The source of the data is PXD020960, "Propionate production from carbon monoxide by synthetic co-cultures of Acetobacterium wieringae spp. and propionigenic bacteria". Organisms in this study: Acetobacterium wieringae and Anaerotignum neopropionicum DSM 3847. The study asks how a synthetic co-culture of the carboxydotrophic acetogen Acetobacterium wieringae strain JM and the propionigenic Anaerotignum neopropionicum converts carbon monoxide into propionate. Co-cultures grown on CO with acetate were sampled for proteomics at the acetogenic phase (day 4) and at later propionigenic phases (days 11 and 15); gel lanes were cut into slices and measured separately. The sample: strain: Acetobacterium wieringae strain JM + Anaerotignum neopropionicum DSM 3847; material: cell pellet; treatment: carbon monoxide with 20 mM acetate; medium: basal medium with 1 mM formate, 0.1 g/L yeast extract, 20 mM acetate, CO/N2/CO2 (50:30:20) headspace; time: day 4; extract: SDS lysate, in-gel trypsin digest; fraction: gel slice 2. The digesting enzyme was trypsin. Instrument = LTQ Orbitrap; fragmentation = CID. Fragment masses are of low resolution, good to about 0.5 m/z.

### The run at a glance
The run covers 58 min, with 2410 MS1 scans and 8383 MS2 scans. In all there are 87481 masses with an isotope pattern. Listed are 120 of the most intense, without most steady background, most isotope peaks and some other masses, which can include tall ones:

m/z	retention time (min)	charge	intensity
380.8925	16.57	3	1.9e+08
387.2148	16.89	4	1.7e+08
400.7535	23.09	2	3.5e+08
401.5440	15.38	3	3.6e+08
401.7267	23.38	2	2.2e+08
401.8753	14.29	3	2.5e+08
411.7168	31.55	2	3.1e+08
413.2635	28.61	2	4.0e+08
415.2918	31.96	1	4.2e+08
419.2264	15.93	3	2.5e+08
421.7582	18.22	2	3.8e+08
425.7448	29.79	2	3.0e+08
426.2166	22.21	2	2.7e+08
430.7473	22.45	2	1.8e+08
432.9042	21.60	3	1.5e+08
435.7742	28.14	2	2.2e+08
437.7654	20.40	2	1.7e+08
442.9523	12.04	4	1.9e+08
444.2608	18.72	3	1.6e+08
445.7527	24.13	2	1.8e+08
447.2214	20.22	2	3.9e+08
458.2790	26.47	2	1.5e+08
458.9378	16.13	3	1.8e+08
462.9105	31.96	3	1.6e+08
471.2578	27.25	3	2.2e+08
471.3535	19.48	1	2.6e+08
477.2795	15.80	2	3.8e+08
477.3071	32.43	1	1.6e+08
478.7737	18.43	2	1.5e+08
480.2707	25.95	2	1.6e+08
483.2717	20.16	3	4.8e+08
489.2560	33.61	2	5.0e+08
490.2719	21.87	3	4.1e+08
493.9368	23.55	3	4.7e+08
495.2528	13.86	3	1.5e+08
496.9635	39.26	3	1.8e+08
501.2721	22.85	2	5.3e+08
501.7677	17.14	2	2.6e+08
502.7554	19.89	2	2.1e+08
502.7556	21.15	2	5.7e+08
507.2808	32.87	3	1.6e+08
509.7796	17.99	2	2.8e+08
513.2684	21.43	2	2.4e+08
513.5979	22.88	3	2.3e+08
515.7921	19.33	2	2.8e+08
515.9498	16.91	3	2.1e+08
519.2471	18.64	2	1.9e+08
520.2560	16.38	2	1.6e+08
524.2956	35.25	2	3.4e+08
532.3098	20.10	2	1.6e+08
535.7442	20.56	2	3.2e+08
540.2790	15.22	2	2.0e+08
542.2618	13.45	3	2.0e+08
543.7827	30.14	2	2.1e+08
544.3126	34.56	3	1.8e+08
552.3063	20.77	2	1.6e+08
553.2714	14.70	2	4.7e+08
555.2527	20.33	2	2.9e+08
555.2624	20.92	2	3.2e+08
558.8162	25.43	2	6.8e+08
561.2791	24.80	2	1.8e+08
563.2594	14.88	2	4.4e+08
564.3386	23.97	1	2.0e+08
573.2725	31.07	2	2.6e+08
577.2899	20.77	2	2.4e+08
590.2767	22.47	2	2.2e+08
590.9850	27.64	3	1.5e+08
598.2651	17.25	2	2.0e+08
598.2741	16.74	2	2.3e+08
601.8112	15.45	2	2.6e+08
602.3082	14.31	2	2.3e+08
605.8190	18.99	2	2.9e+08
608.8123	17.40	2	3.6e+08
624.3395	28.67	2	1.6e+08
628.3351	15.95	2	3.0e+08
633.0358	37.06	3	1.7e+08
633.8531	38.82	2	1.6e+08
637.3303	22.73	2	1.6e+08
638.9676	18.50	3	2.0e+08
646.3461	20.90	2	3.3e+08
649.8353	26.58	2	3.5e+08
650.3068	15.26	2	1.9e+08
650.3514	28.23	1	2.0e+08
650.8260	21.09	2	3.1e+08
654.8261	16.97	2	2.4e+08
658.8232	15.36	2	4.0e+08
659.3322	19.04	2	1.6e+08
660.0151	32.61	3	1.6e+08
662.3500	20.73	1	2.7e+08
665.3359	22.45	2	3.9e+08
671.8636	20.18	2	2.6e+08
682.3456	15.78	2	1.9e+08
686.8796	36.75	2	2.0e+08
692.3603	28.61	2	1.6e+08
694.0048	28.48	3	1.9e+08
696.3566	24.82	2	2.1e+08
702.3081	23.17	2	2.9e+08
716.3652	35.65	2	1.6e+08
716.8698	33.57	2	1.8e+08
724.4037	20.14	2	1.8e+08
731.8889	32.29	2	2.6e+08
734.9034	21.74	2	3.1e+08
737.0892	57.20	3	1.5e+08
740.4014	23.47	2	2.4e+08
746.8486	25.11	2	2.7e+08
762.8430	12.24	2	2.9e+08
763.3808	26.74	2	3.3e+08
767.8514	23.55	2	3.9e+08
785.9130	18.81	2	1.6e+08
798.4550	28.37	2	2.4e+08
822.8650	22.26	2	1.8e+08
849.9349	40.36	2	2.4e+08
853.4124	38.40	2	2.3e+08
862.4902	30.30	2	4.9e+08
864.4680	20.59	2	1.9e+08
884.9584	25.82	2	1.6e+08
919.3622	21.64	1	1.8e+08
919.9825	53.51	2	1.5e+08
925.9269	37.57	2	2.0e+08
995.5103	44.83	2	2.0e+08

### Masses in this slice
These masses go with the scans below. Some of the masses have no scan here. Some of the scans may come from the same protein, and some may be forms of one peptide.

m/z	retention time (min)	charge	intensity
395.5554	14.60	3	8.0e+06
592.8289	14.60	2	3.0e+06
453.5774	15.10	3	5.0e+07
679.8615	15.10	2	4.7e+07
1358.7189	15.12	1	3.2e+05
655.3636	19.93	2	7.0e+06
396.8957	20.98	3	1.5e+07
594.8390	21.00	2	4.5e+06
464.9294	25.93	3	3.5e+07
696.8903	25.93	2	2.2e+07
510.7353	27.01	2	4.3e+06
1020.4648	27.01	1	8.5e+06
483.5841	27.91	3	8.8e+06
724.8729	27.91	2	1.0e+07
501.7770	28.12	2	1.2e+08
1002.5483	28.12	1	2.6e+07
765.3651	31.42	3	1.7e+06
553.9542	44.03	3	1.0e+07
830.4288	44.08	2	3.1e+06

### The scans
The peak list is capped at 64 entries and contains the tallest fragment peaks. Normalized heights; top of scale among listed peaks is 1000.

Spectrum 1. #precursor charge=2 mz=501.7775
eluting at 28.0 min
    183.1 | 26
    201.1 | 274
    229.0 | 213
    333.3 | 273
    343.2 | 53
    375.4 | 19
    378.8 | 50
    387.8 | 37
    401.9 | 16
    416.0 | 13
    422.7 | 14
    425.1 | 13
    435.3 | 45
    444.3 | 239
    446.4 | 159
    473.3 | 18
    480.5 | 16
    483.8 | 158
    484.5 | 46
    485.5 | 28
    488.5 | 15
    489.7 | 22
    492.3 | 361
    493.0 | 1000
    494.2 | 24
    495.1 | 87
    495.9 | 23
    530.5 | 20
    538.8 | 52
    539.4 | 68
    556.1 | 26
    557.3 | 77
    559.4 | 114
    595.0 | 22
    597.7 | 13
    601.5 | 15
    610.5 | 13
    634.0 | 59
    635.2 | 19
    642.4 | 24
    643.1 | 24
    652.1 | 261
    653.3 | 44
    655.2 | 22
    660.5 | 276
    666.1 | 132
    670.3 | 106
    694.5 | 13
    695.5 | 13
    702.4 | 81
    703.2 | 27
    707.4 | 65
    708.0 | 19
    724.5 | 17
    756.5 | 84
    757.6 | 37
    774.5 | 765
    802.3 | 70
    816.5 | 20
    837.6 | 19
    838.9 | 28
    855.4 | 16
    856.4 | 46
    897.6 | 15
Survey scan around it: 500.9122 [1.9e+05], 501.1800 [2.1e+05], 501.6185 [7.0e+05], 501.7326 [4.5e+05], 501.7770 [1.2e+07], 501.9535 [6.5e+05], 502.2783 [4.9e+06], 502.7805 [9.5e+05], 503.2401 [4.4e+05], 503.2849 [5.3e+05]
Peaks accounted for: [(333.3, "y3"), (446.4, "y4"), (559.4, "y5"), (660.5, "y6"), (774.5, "y7"), (387.8, "y7²⁺"), (229.0, "b2"), (343.2, "b3"), (444.3, "b4"), (557.3, "b5"), (670.3, "b6"), (856.4, "b8"), (756.5, "y7-H2O"), (539.4, "b5-H2O"), (201.1, "a2"), (493.0, "precursor-H2O²⁺"), (757.6, "y7-H2O isotope")]
Best candidate: DLNTLIGEK
Match confidence: 0.99
Alternative assignments: -
Source protein: 4-hydroxy-3-methylbut-2-enyl diphosphate reductase (ispH, A0A1F2PHE8)

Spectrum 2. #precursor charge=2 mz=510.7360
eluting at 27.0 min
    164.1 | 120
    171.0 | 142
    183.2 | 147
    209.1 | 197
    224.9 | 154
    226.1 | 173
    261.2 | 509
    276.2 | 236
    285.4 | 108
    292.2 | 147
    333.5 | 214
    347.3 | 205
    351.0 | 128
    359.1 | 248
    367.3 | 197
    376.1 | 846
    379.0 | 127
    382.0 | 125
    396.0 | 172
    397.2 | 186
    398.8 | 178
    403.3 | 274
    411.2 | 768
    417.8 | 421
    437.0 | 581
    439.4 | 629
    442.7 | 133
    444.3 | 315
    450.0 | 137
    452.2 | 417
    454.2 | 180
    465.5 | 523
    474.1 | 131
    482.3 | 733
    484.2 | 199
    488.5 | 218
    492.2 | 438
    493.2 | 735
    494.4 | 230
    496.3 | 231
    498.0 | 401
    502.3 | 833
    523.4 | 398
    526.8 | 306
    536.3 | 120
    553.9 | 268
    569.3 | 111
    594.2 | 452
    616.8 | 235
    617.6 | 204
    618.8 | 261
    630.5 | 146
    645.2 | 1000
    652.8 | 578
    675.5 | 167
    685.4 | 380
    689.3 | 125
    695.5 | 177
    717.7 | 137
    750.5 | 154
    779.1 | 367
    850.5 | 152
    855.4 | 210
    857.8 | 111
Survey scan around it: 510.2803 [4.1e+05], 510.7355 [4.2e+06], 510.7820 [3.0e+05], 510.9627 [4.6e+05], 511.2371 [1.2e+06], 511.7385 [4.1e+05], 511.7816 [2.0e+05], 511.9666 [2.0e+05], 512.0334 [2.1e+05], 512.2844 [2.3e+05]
Peaks accounted for: [(261.2, "y2"), (376.1, "y3"), (523.4, "y4"), (594.2, "y5"), (398.8, "y7²⁺"), (224.9, "b2"), (498.0, "b5"), (645.2, "b6"), (359.1, "y3-NH3")]
Best candidate: (-17.03)-QLSDAFDNK
Match confidence: 0.95
Alternative assignments: -
Source protein: 4-hydroxy-3-methylbut-2-enyl diphosphate reductase (ispH, A0A1F2PHE8)

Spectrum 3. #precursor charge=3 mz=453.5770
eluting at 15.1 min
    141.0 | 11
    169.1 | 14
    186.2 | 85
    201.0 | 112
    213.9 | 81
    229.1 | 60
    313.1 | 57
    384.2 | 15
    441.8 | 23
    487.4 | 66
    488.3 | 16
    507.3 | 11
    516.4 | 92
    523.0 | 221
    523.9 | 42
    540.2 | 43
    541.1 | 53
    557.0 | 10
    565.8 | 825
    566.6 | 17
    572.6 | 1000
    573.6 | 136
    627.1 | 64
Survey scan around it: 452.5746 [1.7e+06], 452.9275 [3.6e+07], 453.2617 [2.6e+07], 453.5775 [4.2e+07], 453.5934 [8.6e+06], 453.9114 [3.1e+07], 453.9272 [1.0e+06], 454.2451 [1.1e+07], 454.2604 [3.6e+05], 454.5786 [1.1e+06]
Peaks accounted for: [(516.4, "y9²⁺"), (565.8, "y10²⁺"), (229.1, "b2"), (201.0, "a2 or y2-NH3")]
Best candidate: DIVEKGQEIEAK
Match confidence: 0.60
Alternative assignments: -
Source protein: 4-hydroxy-3-methylbut-2-enyl diphosphate reductase (ispH, A0A1F2PHE8), if the peptide is right

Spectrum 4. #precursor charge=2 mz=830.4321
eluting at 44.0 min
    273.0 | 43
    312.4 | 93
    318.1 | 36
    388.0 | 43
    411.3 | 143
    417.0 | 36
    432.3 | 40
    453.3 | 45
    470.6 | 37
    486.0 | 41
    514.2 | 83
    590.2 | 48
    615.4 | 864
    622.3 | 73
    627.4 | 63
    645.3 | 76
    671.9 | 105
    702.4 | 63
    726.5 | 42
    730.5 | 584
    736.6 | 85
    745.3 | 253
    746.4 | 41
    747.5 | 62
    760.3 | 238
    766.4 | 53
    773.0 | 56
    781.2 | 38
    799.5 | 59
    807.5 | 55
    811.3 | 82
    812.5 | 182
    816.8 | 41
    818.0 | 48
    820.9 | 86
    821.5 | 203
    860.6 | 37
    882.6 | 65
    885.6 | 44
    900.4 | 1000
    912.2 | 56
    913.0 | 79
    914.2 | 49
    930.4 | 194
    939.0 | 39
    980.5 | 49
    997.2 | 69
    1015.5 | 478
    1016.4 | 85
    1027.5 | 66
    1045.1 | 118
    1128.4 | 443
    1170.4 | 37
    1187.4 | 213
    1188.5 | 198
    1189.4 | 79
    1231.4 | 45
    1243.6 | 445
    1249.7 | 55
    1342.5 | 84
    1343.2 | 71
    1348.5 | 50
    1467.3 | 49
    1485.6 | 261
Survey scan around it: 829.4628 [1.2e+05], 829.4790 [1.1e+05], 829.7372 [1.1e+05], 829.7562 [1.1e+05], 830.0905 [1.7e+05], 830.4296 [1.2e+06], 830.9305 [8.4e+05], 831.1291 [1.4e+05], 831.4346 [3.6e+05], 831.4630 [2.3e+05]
Peaks accounted for: [(312.4, "y2"), (411.3, "y3"), (615.4, "y5"), (730.5, "y6"), (900.4, "y8"), (1015.5, "y9"), (1128.4, "y10"), (1243.6, "y11"), (622.3, "y11²⁺"), (1342.5, "y12"), (671.9, "y12²⁺"), (745.3, "y13²⁺"), (318.1, "b3"), (645.3, "b6"), (760.3, "b7"), (930.4, "b9"), (1249.7, "b12"), (1348.5, "b13"), (1485.6, "b14"), (882.6, "y8-H2O"), (736.6, "y13-H2O²⁺"), (514.2, "b5-H2O"), (627.4, "b6-H2O"), (799.5, "b8-H2O"), (1027.5, "b10-H2O"), (821.5, "precursor-H2O²⁺"), (1016.4, "y9 isotope")]
Best candidate: GIFVDLDGIDGFVHR
Match confidence: 0.99
Alternative assignments: -
Source protein: 4-hydroxy-3-methylbut-2-enyl diphosphate reductase (ispH, A0A1F2PHE8)

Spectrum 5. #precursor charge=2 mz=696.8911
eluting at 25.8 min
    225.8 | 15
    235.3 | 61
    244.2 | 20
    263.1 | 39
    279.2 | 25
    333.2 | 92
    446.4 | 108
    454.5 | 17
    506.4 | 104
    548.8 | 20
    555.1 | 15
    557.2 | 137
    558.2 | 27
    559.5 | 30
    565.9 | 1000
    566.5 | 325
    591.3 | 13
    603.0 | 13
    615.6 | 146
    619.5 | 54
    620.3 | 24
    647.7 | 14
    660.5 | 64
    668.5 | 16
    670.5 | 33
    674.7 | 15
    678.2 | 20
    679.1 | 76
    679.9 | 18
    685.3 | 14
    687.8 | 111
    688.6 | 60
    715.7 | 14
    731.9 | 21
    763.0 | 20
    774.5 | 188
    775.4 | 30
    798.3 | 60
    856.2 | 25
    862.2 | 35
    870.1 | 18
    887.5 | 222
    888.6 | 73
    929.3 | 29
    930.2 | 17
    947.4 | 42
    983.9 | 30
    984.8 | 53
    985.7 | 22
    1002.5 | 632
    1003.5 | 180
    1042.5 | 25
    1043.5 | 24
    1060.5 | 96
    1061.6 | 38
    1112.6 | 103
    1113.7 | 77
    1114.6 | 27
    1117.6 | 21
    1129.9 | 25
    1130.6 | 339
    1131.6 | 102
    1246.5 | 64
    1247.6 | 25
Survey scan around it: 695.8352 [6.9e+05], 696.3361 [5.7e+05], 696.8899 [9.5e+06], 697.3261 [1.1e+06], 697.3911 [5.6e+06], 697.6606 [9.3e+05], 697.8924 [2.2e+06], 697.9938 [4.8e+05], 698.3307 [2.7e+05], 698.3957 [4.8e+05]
Against scan 1, the neutral mass is about 390.23 Da heavier. The peaks in common include scan 1's y3, y4, y5, y6 and y7. Moved by the same mass: that scan's b2 to 619.5 (b5 here), b5 to 947.4 (b8 here), b6 to 1060.5 (b9 here).
Peaks accounted for: [(333.2, "y3"), (446.4, "y4"), (559.5, "y5"), (660.5, "y6"), (774.5, "y7"), (887.5, "y8"), (1002.5, "y9"), (1130.6, "y10"), (565.9, "y10²⁺"), (615.6, "y11²⁺"), (263.1, "b2"), (506.4, "b4"), (619.5, "b5"), (947.4, "b8"), (1060.5, "b9"), (1117.6, "b10"), (1112.6, "y10-H2O"), (235.3, "a2"), (687.8, "precursor-H2O²⁺"), (620.3, "b5 isotope"), (775.4, "y7 isotope"), (888.6, "y8 isotope"), (1003.5, "y9 isotope"), (1061.6, "b9 isotope"), (1131.6, "y10 isotope")]
Best candidate: YVKDLNTLIGEK
Match confidence: 0.99
Alternative assignments: -
Source protein: 4-hydroxy-3-methylbut-2-enyl diphosphate reductase (ispH, A0A1F2PHE8)

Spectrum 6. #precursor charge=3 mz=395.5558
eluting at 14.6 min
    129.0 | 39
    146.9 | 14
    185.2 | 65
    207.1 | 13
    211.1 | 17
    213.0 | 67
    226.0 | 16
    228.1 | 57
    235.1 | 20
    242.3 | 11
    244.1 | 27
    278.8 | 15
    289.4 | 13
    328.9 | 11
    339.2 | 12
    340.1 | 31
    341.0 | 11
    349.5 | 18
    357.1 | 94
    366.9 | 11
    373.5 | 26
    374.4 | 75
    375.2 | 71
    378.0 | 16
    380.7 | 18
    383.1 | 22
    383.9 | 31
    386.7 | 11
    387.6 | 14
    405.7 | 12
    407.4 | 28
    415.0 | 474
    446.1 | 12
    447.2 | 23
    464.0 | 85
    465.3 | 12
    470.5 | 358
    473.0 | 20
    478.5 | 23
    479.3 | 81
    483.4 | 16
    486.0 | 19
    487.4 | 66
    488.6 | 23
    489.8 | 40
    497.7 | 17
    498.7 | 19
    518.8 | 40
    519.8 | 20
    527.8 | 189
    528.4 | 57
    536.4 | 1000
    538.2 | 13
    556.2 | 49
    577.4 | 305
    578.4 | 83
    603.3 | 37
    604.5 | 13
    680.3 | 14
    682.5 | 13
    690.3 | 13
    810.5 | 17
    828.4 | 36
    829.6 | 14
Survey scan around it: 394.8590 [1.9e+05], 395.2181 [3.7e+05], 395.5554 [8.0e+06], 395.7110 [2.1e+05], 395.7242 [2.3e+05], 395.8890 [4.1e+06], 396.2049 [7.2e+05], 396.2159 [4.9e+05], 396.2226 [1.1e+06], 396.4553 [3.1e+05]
Peaks accounted for: [(603.3, "y5"), (828.4, "y7"), (415.0, "y7²⁺"), (479.3, "y8²⁺"), (536.4, "y9²⁺"), (228.1, "b2"), (829.6, "y7 isotope")]
Best candidate: INEPKDIVEK
Match confidence: 0.99
Alternative assignments: -
Source protein: 4-hydroxy-3-methylbut-2-enyl diphosphate reductase (ispH, A0A1F2PHE8)

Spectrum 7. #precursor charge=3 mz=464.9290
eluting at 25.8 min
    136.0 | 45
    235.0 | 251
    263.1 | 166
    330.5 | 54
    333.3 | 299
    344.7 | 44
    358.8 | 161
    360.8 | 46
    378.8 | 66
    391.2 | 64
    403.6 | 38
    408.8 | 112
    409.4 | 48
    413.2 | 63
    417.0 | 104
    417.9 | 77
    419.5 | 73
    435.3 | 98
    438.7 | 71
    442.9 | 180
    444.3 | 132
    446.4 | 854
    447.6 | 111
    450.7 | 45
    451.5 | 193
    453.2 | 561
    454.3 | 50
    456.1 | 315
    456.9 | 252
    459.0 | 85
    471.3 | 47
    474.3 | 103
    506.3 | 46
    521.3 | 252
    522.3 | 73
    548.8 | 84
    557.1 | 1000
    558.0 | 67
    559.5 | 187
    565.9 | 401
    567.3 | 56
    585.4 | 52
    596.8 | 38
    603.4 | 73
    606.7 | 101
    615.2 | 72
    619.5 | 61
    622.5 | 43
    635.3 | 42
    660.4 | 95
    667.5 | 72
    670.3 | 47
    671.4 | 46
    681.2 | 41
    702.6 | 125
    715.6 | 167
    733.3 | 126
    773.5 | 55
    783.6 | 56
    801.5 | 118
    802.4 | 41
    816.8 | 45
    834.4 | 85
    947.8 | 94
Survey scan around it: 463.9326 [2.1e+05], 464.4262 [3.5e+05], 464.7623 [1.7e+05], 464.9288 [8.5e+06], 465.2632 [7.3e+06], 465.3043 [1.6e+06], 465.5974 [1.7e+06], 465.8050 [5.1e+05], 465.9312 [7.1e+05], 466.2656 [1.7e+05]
The same neutral mass as scan 5, at another charge and at about the same time. The peaks in common include scan 5's b2, b4, b5, b8, y3, y4, y6 and y10²⁺.
Peaks accounted for: [(333.3, "y3"), (446.4, "y4"), (660.4, "y6"), (444.3, "y8²⁺"), (565.9, "y10²⁺"), (263.1, "b2"), (391.2, "b3"), (506.3, "b4"), (619.5, "b5"), (733.3, "b6"), (834.4, "b7"), (947.8, "b8"), (474.3, "b8²⁺"), (435.3, "y8-H2O²⁺"), (557.1, "y10-H2O²⁺"), (408.8, "b7-H2O²⁺"), (559.5, "y5 or b10²⁺"), (459.0, "precursor-H2O³⁺"), (447.6, "y4 isotope")]
Best candidate: YVKDLNTLIGEK
Match confidence: 0.99
Alternative assignments: -
Source protein: 4-hydroxy-3-methylbut-2-enyl diphosphate reductase (ispH, A0A1F2PHE8)

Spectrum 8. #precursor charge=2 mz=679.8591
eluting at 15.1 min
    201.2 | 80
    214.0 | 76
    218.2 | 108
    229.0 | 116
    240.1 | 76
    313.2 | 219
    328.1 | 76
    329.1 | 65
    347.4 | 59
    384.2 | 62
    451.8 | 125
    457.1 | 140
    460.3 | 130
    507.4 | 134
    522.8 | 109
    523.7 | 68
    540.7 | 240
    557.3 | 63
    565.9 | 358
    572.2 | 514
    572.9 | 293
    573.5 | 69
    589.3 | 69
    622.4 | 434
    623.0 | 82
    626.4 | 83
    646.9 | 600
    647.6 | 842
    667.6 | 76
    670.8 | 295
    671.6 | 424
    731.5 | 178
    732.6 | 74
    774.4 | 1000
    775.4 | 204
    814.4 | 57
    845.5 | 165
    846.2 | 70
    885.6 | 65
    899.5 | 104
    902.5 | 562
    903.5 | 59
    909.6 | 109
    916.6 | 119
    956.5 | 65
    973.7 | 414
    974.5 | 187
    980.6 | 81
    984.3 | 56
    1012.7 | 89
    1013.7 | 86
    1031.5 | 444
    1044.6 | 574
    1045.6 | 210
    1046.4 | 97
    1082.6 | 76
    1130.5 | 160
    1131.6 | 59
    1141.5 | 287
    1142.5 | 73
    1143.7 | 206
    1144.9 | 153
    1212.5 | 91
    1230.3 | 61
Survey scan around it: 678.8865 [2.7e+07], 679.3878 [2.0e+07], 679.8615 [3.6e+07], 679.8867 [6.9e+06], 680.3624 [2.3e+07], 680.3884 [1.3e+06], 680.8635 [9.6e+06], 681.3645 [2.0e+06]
Peaks accounted for: [(218.2, "y2"), (347.4, "y3"), (460.3, "y4"), (589.3, "y5"), (774.4, "y7"), (902.5, "y8"), (451.8, "y8²⁺"), (1031.5, "y9"), (1130.5, "y10"), (565.9, "y10²⁺"), (622.4, "y11²⁺"), (229.0, "b2"), (328.1, "b3"), (457.1, "b4"), (899.5, "b8"), (1012.7, "b9"), (1141.5, "b10"), (1212.5, "b11"), (572.2, "y5-NH3"), (557.3, "a5"), (670.8, "precursor-H2O²⁺"), (775.4, "y7 isotope"), (903.5, "y8 isotope"), (1131.6, "y10 isotope"), (1142.5, "b10 isotope")]
Best candidate: DIVEKGQEIEAK
Match confidence: 0.99
Alternative assignments: -
Source protein: 4-hydroxy-3-methylbut-2-enyl diphosphate reductase (ispH, A0A1F2PHE8)

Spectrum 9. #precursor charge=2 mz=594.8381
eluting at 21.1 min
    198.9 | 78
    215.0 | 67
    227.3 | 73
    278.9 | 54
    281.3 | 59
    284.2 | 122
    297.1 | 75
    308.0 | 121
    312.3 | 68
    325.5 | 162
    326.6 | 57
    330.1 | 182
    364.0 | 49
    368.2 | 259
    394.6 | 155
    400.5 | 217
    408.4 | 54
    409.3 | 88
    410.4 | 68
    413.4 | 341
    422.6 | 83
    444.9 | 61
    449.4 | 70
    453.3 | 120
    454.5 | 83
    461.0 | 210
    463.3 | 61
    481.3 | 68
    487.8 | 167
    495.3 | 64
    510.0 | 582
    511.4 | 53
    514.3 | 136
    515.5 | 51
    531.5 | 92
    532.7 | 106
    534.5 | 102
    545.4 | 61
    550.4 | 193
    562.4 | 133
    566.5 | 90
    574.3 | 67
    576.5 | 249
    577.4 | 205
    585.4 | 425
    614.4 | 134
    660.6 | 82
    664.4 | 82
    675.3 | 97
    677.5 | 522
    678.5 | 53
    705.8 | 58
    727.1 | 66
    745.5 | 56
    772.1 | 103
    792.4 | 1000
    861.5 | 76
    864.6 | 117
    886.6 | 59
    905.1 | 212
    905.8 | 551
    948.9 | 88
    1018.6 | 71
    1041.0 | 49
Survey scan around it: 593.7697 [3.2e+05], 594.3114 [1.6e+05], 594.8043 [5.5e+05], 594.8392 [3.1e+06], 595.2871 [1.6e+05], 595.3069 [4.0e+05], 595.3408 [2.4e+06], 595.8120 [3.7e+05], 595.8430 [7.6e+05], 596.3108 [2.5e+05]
Peaks accounted for: [(400.5, "y3"), (514.3, "y4"), (677.5, "y5"), (792.4, "y6"), (905.8, "y7"), (453.3, "y7²⁺"), (1018.6, "y8"), (510.0, "y8²⁺"), (566.5, "y9²⁺"), (284.2, "b3"), (675.3, "b6"), (886.6, "b8"), (585.4, "precursor-H2O²⁺"), (678.5, "y5 isotope")]
Best candidate: GIIIDYNPKR
Match confidence: 0.99
Alternative assignments: -
Source protein: 4-hydroxy-3-methylbut-2-enyl diphosphate reductase (ispH, A0A1F2PHE8)

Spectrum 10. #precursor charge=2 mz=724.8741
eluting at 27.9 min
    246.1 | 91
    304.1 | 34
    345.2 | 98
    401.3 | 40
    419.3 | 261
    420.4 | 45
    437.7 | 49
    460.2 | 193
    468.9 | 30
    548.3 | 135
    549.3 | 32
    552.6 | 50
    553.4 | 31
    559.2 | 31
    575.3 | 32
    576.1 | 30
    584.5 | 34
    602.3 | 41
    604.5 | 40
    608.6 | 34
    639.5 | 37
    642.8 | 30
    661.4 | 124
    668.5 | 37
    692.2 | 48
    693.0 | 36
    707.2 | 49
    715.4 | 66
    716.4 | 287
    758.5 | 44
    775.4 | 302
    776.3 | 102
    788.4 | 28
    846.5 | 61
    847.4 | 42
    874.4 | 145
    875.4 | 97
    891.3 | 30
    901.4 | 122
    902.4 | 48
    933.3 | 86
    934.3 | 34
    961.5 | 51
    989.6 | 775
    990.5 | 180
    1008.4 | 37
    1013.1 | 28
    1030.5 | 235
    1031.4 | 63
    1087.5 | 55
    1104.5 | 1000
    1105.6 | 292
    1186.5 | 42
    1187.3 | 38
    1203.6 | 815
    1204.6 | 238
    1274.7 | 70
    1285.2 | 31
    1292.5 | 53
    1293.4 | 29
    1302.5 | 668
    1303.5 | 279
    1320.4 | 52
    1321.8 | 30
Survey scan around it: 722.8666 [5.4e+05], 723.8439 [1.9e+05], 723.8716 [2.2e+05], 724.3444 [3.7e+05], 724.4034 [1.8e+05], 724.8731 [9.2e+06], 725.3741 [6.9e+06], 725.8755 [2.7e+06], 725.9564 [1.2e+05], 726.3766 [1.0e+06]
Peaks accounted for: [(246.1, "y2"), (345.2, "y3"), (460.2, "y4"), (575.3, "y5"), (788.4, "y7"), (901.4, "y8"), (1030.5, "y9"), (1292.5, "y11"), (304.1, "b2"), (419.3, "b3"), (548.3, "b4"), (661.4, "b5"), (775.4, "b6"), (874.4, "b7"), (989.6, "b8"), (1104.5, "b9"), (1203.6, "b10"), (1302.5, "b11"), (401.3, "b3-H2O"), (1087.5, "b9-NH3"), (1186.5, "b10-NH3"), (846.5, "a7"), (961.5, "a8"), (420.4, "b3 isotope"), (549.3, "b4 isotope"), (776.3, "b6 isotope"), (875.4, "b7 isotope"), (902.4, "y8 isotope"), (990.5, "b8 isotope"), (1031.4, "y9 isotope"), (1105.6, "b9 isotope"), (1204.6, "b10 isotope"), (1293.4, "y11 isotope"), (1303.5, "b11 isotope")]
Best candidate: RFDELNVDDVVK
Match confidence: 0.99
Alternative assignments: -
Source protein: 4-hydroxy-3-methylbut-2-enyl diphosphate reductase (ispH, A0A1F2PHE8)

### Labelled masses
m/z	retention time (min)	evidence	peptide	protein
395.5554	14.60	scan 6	INEPKDIVEK	ispH
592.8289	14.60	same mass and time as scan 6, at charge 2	INEPKDIVEK	ispH
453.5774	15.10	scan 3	DIVEKGQEIEAK (uncertain)	ispH, if the peptide is right
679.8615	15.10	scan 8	DIVEKGQEIEAK	ispH
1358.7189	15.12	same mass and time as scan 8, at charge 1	DIVEKGQEIEAK	ispH
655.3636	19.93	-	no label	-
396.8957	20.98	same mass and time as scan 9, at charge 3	GIIIDYNPKR	ispH
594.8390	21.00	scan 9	GIIIDYNPKR	ispH
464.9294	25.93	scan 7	YVKDLNTLIGEK	ispH
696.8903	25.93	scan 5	YVKDLNTLIGEK	ispH
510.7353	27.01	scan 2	(-17.03)-QLSDAFDNK	ispH
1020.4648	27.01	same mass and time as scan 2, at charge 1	(-17.03)-QLSDAFDNK	ispH
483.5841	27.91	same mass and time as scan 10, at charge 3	RFDELNVDDVVK	ispH
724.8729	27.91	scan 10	RFDELNVDDVVK	ispH
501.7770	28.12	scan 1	DLNTLIGEK	ispH
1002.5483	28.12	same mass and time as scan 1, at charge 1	DLNTLIGEK	ispH
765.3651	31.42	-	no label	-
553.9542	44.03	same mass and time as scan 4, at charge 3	GIFVDLDGIDGFVHR	ispH
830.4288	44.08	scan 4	GIFVDLDGIDGFVHR	ispH

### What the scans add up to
- Scans 1, 2, 4, 5, 6, 7, 8, 9 and 10: 8 peptides of 4-hydroxy-3-methylbut-2-enyl diphosphate reductase (ispH, A0A1F2PHE8). These scans cover residues 413-421, 456-467, 470-479, 508-519, 529-543 and 551-567 of its 751 residues. Scan 3 may belong here too.